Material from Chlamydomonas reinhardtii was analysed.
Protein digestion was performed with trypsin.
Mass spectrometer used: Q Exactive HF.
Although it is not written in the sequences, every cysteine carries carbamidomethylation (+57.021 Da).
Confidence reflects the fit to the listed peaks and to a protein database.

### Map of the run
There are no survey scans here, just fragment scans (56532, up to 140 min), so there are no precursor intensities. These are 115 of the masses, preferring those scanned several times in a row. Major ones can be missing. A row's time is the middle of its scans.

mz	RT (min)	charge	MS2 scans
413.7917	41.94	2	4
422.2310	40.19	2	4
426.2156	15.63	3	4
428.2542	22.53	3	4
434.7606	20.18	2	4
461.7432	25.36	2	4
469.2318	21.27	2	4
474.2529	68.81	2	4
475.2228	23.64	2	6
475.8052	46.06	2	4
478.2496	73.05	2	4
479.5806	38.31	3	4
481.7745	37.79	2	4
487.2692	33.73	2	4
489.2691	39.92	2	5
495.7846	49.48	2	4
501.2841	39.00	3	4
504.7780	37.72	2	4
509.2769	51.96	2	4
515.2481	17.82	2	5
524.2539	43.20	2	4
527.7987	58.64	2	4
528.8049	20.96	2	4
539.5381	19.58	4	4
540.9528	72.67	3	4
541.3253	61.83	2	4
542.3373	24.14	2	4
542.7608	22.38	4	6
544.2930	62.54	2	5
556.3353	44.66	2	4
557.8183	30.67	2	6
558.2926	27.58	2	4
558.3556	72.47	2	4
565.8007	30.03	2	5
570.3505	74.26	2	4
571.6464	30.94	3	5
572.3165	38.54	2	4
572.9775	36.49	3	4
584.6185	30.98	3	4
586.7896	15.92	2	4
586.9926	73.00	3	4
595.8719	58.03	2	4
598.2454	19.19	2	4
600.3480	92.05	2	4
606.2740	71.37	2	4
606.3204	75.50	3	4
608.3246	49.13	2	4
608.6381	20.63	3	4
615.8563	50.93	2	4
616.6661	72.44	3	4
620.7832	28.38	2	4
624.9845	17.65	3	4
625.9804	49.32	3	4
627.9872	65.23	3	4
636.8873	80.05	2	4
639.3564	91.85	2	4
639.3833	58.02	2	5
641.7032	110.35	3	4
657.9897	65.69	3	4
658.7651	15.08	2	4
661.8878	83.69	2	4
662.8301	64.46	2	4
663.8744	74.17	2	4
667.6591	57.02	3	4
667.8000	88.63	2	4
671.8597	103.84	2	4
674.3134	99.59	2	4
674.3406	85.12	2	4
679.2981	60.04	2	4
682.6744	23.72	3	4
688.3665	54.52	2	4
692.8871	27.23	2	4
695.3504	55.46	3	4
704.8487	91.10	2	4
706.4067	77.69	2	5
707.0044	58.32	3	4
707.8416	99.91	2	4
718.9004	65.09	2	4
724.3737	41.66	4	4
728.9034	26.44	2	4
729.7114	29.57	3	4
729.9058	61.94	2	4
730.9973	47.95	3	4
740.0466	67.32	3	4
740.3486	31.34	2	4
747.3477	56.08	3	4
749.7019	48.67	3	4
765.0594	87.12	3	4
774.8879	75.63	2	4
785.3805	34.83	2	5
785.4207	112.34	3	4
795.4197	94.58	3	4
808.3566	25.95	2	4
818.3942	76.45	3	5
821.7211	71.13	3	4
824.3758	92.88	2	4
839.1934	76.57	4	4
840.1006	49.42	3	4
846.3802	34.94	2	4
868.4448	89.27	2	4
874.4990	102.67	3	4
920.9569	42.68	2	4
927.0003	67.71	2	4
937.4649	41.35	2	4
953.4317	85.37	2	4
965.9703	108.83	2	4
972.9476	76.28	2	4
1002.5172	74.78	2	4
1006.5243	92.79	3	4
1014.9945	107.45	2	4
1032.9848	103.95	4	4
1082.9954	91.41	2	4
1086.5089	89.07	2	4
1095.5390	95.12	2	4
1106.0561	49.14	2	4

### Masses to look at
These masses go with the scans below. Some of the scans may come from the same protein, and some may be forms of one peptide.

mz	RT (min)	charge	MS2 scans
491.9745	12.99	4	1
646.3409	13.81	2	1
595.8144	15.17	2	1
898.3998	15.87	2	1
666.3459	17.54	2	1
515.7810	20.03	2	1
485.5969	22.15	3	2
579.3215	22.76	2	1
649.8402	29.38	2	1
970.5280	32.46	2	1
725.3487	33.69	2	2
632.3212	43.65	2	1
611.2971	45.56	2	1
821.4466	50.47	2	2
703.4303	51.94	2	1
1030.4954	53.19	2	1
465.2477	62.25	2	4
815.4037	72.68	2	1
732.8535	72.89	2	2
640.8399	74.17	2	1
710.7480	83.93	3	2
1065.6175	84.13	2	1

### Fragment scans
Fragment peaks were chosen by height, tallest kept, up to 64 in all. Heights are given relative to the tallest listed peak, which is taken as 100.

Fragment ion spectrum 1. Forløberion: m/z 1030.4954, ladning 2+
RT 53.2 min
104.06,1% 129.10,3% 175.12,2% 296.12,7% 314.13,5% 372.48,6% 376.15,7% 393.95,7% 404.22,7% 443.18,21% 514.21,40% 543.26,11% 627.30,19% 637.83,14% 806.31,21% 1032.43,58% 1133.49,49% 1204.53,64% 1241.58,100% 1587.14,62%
Matches: unknown

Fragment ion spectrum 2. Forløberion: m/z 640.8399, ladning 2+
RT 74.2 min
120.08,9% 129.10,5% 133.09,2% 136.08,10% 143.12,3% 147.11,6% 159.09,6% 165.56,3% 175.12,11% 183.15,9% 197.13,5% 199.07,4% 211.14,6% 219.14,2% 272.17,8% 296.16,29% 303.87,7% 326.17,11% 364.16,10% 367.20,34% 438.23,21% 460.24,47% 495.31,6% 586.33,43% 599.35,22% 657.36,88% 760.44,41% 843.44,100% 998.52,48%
Matches:
1. [Gln->pyro-Glu]-QALAAWASGGLPR (confident)
Protein: Enoyl reductase (ER) domain-containing protein (CHLRE_16g677950v5, A0A2K3CV96)
Interpreted peaks: 843.44 -> y_8; 657.36 -> y_7; 586.33 -> y_6; 367.20 -> b_4; 296.16 -> b_3; 438.23 -> b_5; 175.12 -> y_1; 183.15 -> int. LP-CO; 272.17 -> y_2; 211.14 -> int. LP; 159.09 -> imm W

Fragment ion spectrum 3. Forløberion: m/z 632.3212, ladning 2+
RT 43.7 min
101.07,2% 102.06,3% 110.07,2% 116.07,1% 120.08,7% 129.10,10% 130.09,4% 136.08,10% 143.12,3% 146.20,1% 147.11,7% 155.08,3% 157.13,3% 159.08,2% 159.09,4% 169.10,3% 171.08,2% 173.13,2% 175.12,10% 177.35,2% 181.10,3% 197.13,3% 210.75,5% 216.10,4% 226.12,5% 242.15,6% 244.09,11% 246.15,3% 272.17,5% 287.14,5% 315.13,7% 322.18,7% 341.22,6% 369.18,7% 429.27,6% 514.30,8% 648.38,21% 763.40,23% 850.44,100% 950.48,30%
Matches:
1. GGEAVSDLAAFAR (confident)
Protein: NADP-dependent oxidoreductase domain-containing protein (CHLRE_02g095127v5, A0A2K3E1T8)
Interpreted peaks: 850.44 -> y_8; 763.40 -> y_7; 648.38 -> y_6; 244.09 -> b_3; 175.12 -> y_1; 315.13 -> b_4; 120.08 -> imm F; 287.14 -> a_4; 216.10 -> a_3; 246.15 -> y_2; 102.06 -> imm E

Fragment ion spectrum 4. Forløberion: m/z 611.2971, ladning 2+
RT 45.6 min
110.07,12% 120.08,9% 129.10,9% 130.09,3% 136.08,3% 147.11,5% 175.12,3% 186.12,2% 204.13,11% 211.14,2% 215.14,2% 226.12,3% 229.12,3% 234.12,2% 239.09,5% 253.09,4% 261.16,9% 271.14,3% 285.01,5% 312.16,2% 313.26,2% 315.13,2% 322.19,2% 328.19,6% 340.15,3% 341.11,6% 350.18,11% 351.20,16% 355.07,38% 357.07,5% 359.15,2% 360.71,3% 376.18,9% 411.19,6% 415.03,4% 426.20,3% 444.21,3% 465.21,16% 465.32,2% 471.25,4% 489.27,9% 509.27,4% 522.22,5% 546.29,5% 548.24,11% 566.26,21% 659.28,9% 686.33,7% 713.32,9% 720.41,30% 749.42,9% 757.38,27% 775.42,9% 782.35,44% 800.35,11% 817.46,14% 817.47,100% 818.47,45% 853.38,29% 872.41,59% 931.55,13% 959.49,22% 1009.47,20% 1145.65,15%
Matches:
1. [Formyl]-ALHDTFSAFGK (fairly confident)
Protein: Polyadenylate-binding protein (CHLRE_01g039300v5, A0A2K3E7A5)
Interpreted peaks: 872.41 -> y_8; 782.35 -> b_7-H2O; 853.38 -> b_8-H2O; 757.38 -> y_7; 566.26 -> b_5; 1009.47 -> y_9; 465.21 -> b_4; 351.20 -> y_3; 110.07 -> imm H; 548.24 -> b_5-H2O; 350.18 -> b_3; 800.35 -> b_7; 204.13 -> y_2; 129.10 -> y_1-H2O; 120.08 -> imm F; 713.32 -> b_6; 147.11 -> y_1; 253.09 -> int. HD; 509.27 -> y_5; 130.09 -> y_1-NH3; 186.12 -> y_2-H2O; 322.19 -> a_3

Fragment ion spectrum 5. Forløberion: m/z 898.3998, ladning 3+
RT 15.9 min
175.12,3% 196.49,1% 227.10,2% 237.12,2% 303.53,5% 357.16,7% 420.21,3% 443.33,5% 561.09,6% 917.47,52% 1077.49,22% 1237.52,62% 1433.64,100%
Matches: unidentified

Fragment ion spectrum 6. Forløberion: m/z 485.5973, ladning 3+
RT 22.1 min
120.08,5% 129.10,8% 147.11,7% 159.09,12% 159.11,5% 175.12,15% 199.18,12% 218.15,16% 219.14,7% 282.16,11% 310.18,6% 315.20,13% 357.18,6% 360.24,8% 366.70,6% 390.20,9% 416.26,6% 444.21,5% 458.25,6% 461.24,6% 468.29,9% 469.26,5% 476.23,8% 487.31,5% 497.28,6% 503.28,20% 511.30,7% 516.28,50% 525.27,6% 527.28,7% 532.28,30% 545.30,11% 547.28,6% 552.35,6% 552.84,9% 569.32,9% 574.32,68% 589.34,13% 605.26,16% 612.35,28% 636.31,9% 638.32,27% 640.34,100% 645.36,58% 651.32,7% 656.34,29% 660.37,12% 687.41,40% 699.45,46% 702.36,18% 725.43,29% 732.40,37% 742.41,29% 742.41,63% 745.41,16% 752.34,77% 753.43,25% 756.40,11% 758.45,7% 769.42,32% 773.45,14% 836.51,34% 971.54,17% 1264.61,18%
Matches:
1. RIPSGELWGGSPAK (confident)
Protein: Uncharacterized protein (CHLRE_06g293850v5, A8JFK6)
Interpreted peaks: 640.34 -> b_6; 516.28 -> y_6; 725.43 -> a_7; 753.43 -> b_7; 702.36 -> y_7; 218.15 -> y_2; 175.12 -> b_3-H2O++; 315.20 -> y_3; 159.09 -> imm W; 129.10 -> y_1-H2O; 527.28 -> b_10++; 147.11 -> y_1; 511.30 -> b_5
Probably mixed in: NKPTAGSIIALGDAK, charge 3, m/z 485.94; its peaks: 390.20 -> y_4; 503.28 -> y_5; 574.32 -> y_6; 656.34 -> b_7; 687.41 -> y_7; 769.42 -> b_8

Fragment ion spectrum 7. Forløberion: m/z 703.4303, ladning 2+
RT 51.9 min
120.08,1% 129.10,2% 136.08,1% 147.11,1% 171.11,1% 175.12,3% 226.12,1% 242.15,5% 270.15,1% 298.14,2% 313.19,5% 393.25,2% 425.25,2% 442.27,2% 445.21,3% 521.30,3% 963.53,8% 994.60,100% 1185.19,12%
Matches:
1. AVAAVPTVALAPGLR (fairly confident)
Protein: NADP-dependent oxidoreductase domain-containing protein (CHLRE_02g095127v5, A0A2K3E1T8)
Interpreted peaks: 994.60 -> y_10; 242.15 -> b_3; 313.19 -> b_4; 175.12 -> y_1; 442.27 -> y_4; 425.25 -> y_4-NH3; 226.12 -> int. APG; 171.11 -> b_2

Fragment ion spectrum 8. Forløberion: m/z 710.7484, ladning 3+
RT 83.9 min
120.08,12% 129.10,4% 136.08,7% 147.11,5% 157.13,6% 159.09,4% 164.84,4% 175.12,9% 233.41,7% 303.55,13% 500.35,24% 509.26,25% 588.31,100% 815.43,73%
Matches:
1. LLPAVAIDAPAVLAQVPSTQR (tentative)
Protein: Fungal lipase-like domain-containing protein (CHLRE_03g155250v5, A0A2K3DVY9), if the peptide is right
Interpreted peaks: 588.31 -> y_5; 815.43 -> y_7; 175.12 -> y_1

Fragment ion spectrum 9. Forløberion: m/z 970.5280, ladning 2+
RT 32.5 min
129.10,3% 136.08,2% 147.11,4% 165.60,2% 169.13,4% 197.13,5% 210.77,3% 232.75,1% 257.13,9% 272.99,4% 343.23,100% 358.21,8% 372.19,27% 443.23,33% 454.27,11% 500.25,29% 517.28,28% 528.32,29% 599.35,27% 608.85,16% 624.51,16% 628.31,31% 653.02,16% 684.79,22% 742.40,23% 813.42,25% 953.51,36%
Matches: not identified

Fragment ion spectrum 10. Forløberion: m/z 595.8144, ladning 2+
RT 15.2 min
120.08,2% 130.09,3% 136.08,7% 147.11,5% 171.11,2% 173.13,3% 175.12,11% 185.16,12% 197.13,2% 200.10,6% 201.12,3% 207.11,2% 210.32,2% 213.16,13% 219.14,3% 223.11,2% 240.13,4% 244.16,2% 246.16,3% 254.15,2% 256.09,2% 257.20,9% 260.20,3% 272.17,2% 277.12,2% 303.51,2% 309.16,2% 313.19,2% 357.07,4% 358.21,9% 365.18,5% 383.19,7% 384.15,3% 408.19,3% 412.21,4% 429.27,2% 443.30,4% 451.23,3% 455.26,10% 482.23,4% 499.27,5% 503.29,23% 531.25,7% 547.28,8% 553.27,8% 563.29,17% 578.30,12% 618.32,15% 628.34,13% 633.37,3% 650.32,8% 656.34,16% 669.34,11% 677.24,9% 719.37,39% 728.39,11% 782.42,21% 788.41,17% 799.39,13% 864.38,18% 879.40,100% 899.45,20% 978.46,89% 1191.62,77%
Matches:
1. VLVCTDSVAAR (confident)
Protein: Uncharacterized protein (CHLRE_09g400550v5, A0A2K3DCU4)
Interpreted peaks: 879.40 -> y_8; 978.46 -> y_9; 719.37 -> y_7; 503.29 -> y_5; 618.32 -> y_6; 213.16 -> b_2; 185.16 -> a_2; 175.12 -> y_1; 246.16 -> y_2; 171.11 -> int. VA

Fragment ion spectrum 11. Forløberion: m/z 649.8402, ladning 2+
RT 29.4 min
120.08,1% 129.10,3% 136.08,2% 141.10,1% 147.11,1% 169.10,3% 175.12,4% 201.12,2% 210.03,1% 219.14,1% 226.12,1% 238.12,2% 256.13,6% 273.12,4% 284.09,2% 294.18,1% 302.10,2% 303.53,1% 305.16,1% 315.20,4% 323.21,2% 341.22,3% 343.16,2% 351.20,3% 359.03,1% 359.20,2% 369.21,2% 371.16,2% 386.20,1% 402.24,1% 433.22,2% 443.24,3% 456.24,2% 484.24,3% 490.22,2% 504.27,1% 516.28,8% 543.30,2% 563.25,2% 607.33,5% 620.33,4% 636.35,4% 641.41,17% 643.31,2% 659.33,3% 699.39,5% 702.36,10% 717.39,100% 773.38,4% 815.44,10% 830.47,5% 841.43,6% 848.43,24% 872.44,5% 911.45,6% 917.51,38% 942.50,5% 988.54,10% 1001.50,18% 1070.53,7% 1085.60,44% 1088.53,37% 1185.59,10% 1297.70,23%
Against scan 6, this peptide measures about 156.10 Da lighter. Recurring here: scan 6's y_1, y_3, y_6 and y_7. Moved by the same mass: that scan's b_6 to 484.24 (b_5 here).
Matches:
1. IPSGELWGGSPAK (confident)
Protein: Uncharacterized protein (CHLRE_06g293850v5, A8JFK6)
Interpreted peaks: 1088.53 -> y_11; 1001.50 -> y_10; 815.44 -> y_8; 1185.59 -> y_12; 702.36 -> y_7; 516.28 -> y_6; 1070.53 -> y_11-H2O; 256.13 -> int. SPA; 315.20 -> y_3; 129.10 -> y_1-H2O; 484.24 -> b_5; 371.16 -> int. PSGE; 238.12 -> int. SPA-H2O; 456.24 -> a_5; 201.12 -> y_2-NH3; 343.16 -> y_7-NH3++; 147.11 -> y_1; 402.24 -> y_4
Probably mixed in: VLPASLPSTVSAR, charge 2, m/z 649.38; its peaks: 175.12 -> y_1; 717.39 -> y_7; 830.47 -> y_8; 917.51 -> y_9; 988.54 -> y_10; 1085.60 -> y_11

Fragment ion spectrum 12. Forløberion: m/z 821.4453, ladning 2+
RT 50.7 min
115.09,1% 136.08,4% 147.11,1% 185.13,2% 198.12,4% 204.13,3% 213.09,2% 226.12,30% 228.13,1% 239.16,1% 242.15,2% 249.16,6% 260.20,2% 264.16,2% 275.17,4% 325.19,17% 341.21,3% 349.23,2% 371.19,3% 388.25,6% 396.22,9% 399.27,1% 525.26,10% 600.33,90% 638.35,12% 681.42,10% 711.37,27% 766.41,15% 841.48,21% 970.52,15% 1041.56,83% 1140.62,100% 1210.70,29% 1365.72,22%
Matches:
1. LYPQVAELQPDLAGK (confident)
Protein: Polyadenylate-binding protein (CHLRE_01g039300v5, A0A2K3E7A5)
Interpreted peaks: 1140.62 -> y_11; 600.33 -> y_6; 1041.56 -> y_10; 226.12 -> int. PQ; 711.37 -> y_7-NH3; 1365.72 -> y_13; 841.48 -> y_8; 325.19 -> int. PQV; 970.52 -> y_9; 638.35 -> int. PQVAEL; 525.26 -> int. PQVAE; 388.25 -> y_4; 249.16 -> a_2; 275.17 -> y_3; 198.12 -> int. PQ-CO; 136.08 -> imm Y; 371.19 -> int. ELQ; 204.13 -> y_2; 185.13 -> int. LA; 213.09 -> int. PD; 242.15 -> int. LQ; 228.13 -> int. QV; 147.11 -> y_1

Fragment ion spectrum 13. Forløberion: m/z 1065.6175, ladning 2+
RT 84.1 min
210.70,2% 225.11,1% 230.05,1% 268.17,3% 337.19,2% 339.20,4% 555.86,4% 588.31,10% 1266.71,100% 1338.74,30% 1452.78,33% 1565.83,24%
Matches:
1. LLPAVAIDAPAVLAQVPSTQR (tentative)
Protein: Fungal lipase-like domain-containing protein (CHLRE_03g155250v5, A0A2K3DVY9), if the peptide is right
Interpreted peaks: 1266.71 -> y_12; 1452.78 -> y_14; 588.31 -> y_5; 339.20 -> int. PAVA; 268.17 -> int. PAV

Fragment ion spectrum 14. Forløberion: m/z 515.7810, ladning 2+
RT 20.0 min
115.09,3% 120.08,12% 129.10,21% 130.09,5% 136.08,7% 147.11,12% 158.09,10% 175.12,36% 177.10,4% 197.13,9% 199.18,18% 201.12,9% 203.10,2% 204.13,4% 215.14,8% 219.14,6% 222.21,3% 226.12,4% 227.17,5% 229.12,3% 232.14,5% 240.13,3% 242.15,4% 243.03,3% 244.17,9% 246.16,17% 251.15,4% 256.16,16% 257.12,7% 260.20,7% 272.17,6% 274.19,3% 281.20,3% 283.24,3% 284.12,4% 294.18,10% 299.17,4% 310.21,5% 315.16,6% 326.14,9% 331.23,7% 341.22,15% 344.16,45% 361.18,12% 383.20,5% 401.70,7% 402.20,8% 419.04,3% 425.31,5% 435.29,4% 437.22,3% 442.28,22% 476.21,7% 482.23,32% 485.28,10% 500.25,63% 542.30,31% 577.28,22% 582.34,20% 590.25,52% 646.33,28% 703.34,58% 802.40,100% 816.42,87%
Matches:
1. LTLINDDAR (confident)
Protein: thermospermine synthase (SPS1m, D5LAY0)
Interpreted peaks: 816.42 -> y_7; 703.34 -> y_6; 590.25 -> y_5; 344.16 -> y_3-NH3; 175.12 -> y_1; 246.16 -> y_2; 341.22 -> int. LIN; 361.18 -> y_3; 158.09 -> y_1-NH3; 197.13 -> b_2-H2O; 215.14 -> b_2; 476.21 -> y_4; 310.21 -> b_3-H2O

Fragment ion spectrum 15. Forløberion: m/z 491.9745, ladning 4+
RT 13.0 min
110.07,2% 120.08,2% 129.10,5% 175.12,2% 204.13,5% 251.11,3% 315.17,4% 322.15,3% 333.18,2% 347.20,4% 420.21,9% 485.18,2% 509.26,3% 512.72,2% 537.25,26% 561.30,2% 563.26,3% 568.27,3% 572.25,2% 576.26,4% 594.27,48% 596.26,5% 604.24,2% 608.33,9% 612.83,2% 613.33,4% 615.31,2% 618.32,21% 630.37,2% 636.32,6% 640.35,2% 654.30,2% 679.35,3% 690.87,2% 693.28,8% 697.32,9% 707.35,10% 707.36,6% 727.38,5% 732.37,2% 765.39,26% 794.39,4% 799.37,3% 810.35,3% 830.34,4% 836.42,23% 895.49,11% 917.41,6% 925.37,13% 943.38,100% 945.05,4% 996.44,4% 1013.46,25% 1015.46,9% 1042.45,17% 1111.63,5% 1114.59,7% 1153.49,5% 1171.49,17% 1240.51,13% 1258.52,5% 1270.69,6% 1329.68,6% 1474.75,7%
Matches:
1. [Acetyl]-AHAHHTMDVESLSSSEGK (confident)
Protein: GPR1/FUN34/yaaH family protein (CHLRE_17g702950v5, A0A2K3CP19)
Interpreted peaks: 943.38 -> b_8; 594.27 -> y_6; 1171.49 -> b_10; 1042.45 -> b_9; 925.37 -> b_8-H2O; 1240.51 -> b_11-H2O; 697.32 -> b_6; 420.21 -> y_4; 917.41 -> y_17-H2O++; 707.36 -> y_7; 1153.49 -> b_10-H2O; 1258.52 -> b_11; 596.26 -> b_5; 204.13 -> y_2; 129.10 -> y_1-H2O; 576.26 -> y_6-H2O; 794.39 -> y_8; 315.17 -> y_3-H2O; 810.35 -> b_7-H2O; 322.15 -> b_3; 251.11 -> b_2; 568.27 -> a_5; 110.07 -> imm H; 512.72 -> b_9-H2O++; 333.18 -> y_3; 485.18 -> int. HTMD

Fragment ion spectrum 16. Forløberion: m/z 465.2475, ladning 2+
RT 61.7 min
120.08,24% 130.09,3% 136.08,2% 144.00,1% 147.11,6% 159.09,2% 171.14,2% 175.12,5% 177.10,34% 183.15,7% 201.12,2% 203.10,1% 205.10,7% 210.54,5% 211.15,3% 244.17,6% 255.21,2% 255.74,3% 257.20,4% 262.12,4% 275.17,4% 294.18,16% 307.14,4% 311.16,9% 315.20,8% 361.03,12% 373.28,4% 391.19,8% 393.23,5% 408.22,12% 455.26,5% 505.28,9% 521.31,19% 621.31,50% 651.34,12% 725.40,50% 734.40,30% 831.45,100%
Matches:
1. GFGFINFK (confident)
Protein: Polyadenylate-binding protein (CHLRE_01g039300v5, A0A2K3E7A5)
Interpreted peaks: 725.40 -> y_6; 177.10 -> a_2; 120.08 -> imm F; 521.31 -> y_4; 294.18 -> y_2; 408.22 -> y_3; 391.19 -> y_3-NH3; 205.10 -> b_2; 147.11 -> y_1; 262.12 -> b_3; 130.09 -> y_1-NH3

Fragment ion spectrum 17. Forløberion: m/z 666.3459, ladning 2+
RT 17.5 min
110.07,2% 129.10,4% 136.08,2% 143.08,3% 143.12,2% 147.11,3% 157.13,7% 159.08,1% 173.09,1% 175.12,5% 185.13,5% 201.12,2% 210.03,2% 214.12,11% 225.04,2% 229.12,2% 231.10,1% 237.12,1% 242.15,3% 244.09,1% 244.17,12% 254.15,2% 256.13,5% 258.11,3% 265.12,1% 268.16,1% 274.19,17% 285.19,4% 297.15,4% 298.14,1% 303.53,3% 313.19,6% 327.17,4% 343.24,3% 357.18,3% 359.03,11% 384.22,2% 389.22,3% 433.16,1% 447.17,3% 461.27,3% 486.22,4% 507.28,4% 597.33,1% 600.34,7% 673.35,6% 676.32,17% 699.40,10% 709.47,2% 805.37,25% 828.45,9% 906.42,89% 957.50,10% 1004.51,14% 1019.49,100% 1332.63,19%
Matches:
1. AAAVLTESAEDVR (confident)
Protein: Uncharacterized protein (CHLRE_14g611950v5, A0A2K3CXA5)
Interpreted peaks: 1019.49 -> y_9; 906.42 -> y_8; 805.37 -> y_7; 676.32 -> y_6; 274.19 -> y_2; 214.12 -> b_3; 313.19 -> b_4; 175.12 -> y_1; 285.19 -> a_4; 143.08 -> b_2; 389.22 -> y_3; 242.15 -> int. AAV; 159.08 -> int. SA; 231.10 -> int. TE
Probably mixed in: ALSTEEVEQVPK, charge 2, m/z 665.35; its peaks: 147.11 -> y_1; 185.13 -> b_2; 244.17 -> y_2; 343.24 -> y_3; 600.34 -> y_5; 699.40 -> y_6; 828.45 -> y_7

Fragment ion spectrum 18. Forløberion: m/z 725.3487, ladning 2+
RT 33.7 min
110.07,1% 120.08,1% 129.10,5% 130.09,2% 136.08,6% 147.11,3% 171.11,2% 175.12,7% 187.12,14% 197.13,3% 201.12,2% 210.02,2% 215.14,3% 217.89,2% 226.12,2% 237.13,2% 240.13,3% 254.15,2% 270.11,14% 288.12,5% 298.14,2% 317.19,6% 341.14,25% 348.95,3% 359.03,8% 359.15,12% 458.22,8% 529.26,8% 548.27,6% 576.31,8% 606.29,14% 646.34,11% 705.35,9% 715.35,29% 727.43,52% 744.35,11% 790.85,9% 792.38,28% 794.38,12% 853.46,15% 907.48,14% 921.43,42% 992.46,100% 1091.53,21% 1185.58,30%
Matches:
1. [Formyl]-SATAVAESVSSDAAR (fairly confident)
Protein: Peptidase M50 domain-containing protein (CHLRE_03g206929v5, A0A2K3DZR6)
Interpreted peaks: 992.46 -> y_10; 921.43 -> y_9; 792.38 -> y_8; 341.14 -> b_4-H2O; 1091.53 -> y_11; 606.29 -> y_6; 270.11 -> b_3-H2O; 359.15 -> b_4; 705.35 -> y_7; 458.22 -> b_5; 529.26 -> b_6; 175.12 -> y_1; 317.19 -> y_3; 288.12 -> b_3; 171.11 -> int. AV

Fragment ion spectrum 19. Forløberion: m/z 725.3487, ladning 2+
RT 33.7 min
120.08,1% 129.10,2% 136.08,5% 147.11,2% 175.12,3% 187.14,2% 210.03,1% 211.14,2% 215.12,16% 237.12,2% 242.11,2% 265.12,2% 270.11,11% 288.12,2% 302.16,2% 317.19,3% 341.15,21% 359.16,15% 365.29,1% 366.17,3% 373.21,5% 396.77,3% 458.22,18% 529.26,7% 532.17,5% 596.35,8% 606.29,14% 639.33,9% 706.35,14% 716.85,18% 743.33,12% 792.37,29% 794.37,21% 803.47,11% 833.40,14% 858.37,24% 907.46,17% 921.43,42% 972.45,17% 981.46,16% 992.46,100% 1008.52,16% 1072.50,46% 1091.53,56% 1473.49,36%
Same precursor as scan 18 and at about the same time. Recurring here: that scan's b_6, y_1, y_3, y_6, y_8, y_9, y_10 and y_11.
Matches:
1. [Formyl]-SATAVAESVSSDAAR (fairly confident)
Protein: Peptidase M50 domain-containing protein (CHLRE_03g206929v5, A0A2K3DZR6)
Interpreted peaks: 992.46 -> y_10; 1091.53 -> y_11; 921.43 -> y_9; 792.37 -> y_8; 341.15 -> b_4-H2O; 458.22 -> b_5; 359.16 -> b_4; 606.29 -> y_6; 270.11 -> b_3-H2O; 529.26 -> b_6; 317.19 -> y_3; 175.12 -> y_1; 288.12 -> b_3

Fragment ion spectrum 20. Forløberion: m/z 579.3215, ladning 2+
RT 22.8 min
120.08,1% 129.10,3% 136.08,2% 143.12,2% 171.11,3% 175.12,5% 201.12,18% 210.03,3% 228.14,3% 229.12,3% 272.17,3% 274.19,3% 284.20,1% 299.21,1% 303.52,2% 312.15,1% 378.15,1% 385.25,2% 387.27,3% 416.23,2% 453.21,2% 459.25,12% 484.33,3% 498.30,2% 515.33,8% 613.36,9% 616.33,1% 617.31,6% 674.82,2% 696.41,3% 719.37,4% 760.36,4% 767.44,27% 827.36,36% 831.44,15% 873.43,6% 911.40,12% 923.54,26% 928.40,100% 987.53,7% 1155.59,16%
Matches:
1. AVGVAM[Oxidation]EVIPR (fairly confident)
Protein: T-complex protein 1 subunit gamma (CHLRE_10g443250v5, A8II42)
Interpreted peaks: 767.44 -> y_7-CH4SO; 831.44 -> y_7; 613.36 -> y_5; 987.53 -> y_9; 175.12 -> y_1; 272.17 -> y_2; 484.33 -> y_4; 228.14 -> b_3; 696.41 -> y_6-CH4SO; 171.11 -> b_2; 143.12 -> a_2; 416.23 -> y_7++; 385.25 -> y_3

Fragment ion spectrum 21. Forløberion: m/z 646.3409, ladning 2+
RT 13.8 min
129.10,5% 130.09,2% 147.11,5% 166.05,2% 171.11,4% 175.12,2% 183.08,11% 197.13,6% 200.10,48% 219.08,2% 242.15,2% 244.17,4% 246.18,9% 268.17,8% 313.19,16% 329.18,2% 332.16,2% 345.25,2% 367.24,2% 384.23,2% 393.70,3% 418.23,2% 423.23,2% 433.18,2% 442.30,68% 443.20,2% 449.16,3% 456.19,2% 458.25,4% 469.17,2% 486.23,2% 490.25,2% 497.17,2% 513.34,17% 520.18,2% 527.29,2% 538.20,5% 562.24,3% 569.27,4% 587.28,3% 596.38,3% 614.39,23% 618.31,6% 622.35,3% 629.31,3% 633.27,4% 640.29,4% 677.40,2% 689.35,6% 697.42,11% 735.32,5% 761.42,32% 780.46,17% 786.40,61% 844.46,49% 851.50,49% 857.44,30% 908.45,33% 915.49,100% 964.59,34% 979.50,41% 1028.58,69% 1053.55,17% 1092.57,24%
Matches:
1. AQLAM[Oxidation]M[Oxidation]TAPVVK (confident)
Protein: GPR1/FUN34/yaaH family protein (CHLRE_17g702950v5, A0A2K3CP19)
Interpreted peaks: 915.49 -> y_9-CH4SO; 1028.58 -> y_10-CH4SO; 442.30 -> y_4; 844.46 -> y_8-CH4SO; 200.10 -> b_2; 979.50 -> y_9; 908.45 -> y_8; 761.42 -> y_7; 1092.57 -> y_10; 614.39 -> y_6; 513.34 -> y_5; 313.19 -> b_3; 697.42 -> y_7-CH4SO; 183.08 -> b_2-NH3; 246.18 -> y_2; 268.17 -> int. APV; 147.11 -> y_1; 129.10 -> y_1-H2O; 458.25 -> y_9-CH4SO++; 596.38 -> y_6-H2O; 384.23 -> b_4; 345.25 -> y_3; 490.25 -> y_9++; 332.16 -> int. LAM[Oxidation]; 130.09 -> y_1-NH3

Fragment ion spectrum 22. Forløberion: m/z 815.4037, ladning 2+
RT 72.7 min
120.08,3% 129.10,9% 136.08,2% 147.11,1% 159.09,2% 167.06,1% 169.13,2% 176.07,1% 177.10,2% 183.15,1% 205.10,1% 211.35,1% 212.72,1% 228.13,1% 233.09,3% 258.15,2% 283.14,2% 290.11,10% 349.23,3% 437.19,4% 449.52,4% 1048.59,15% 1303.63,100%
Matches:
1. [Formyl]-GFGFINFKDAESAAK (doubtful)
Protein: Polyadenylate-binding protein (CHLRE_01g039300v5, A0A2K3E7A5), if the peptide is right
Interpreted peaks: 290.11 -> b_3; 129.10 -> y_1-H2O; 437.19 -> b_4; 233.09 -> b_2; 120.08 -> imm F; 147.11 -> y_1; 205.10 -> a_2

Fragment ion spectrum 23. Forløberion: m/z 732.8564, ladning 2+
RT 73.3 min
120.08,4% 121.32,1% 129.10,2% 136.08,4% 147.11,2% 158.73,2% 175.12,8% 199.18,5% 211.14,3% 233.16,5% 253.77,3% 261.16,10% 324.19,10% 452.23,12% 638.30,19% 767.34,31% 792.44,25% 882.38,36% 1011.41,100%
Matches:
1. QVLIEDEWYNR (confident)
Protein: Uncharacterized protein (CHLRE_06g293850v5, A8JFK6)
Interpreted peaks: 1011.41 -> y_7; 882.38 -> y_6; 767.34 -> y_5; 638.30 -> y_4; 452.23 -> y_3; 324.19 -> b_3-NH3; 175.12 -> y_1; 136.08 -> imm Y

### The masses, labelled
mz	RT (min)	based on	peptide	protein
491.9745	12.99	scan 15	[Acetyl]-AHAHHTMDVESLSSSEGK	GPR1/FUN34/yaaH family protein (A0A2K3CP19)
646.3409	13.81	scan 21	AQLAM[Oxidation]M[Oxidation]TAPVVK	GPR1/FUN34/yaaH family protein (A0A2K3CP19)
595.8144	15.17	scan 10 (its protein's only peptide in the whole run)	VLVCTDSVAAR	Uncharacterized protein (A0A2K3DCU4) (rests on one peptide)
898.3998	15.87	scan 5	unlabelled	-
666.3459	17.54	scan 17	AAAVLTESAEDVR	Uncharacterized protein (A0A2K3CXA5)
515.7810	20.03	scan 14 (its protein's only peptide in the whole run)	LTLINDDAR	SPS1m (rests on one peptide)
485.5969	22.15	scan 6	RIPSGELWGGSPAK	Uncharacterized protein (A8JFK6)
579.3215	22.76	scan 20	AVGVAM[Oxidation]EVIPR	T-complex protein 1 subunit gamma (A8II42)
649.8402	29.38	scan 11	IPSGELWGGSPAK	Uncharacterized protein (A8JFK6)
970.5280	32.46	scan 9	unlabelled	-
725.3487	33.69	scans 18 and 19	[Formyl]-SATAVAESVSSDAAR	Peptidase M50 domain-containing protein (A0A2K3DZR6)
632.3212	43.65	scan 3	GGEAVSDLAAFAR	NADP-dependent oxidoreductase domain-containing protein (A0A2K3E1T8)
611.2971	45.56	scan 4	[Formyl]-ALHDTFSAFGK	Polyadenylate-binding protein (A0A2K3E7A5)
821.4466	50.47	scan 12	LYPQVAELQPDLAGK	Polyadenylate-binding protein (A0A2K3E7A5)
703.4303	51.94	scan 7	AVAAVPTVALAPGLR	NADP-dependent oxidoreductase domain-containing protein (A0A2K3E1T8)
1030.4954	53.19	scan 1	unlabelled	-
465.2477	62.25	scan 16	GFGFINFK	Polyadenylate-binding protein (A0A2K3E7A5)
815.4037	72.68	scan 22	[Formyl]-GFGFINFKDAESAAK (only a guess)	Polyadenylate-binding protein (A0A2K3E7A5), if the peptide is right
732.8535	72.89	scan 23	QVLIEDEWYNR	Uncharacterized protein (A8JFK6)
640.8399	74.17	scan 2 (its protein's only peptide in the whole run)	[Gln->pyro-Glu]-QALAAWASGGLPR	Enoyl reductase (ER) domain-containing protein (A0A2K3CV96) (rests on one peptide)
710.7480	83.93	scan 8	LLPAVAIDAPAVLAQVPSTQR (uncertain)	Fungal lipase-like domain-containing protein (A0A2K3DVY9), if the peptide is right
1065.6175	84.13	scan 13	LLPAVAIDAPAVLAQVPSTQR (uncertain)	Fungal lipase-like domain-containing protein (A0A2K3DVY9), if the peptide is right

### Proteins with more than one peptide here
- Scans 3 and 7: 2 peptides of NADP-dependent oxidoreductase domain-containing protein (CHLRE_02g095127v5, A0A2K3E1T8). These scans cover residues 190-204 and 230-242 of its 550 residues.
- Scans 4, 12 and 16: 3 peptides of Polyadenylate-binding protein (CHLRE_01g039300v5, A0A2K3E7A5). These scans cover residues 129-139, 244-251 and 597-611 of its 657 residues. Scan 22 may belong here too.
- Scans 6, 11 and 23: 3 peptides of Uncharacterized protein (CHLRE_06g293850v5, A8JFK6). These scans cover residues 42-52 and 185-198 of its 279 residues.
- Scans 15 and 21: 2 peptides of GPR1/FUN34/yaaH family protein (CHLRE_17g702950v5, A0A2K3CP19). These scans cover residues 2-19 and 22-33 of its 223 residues.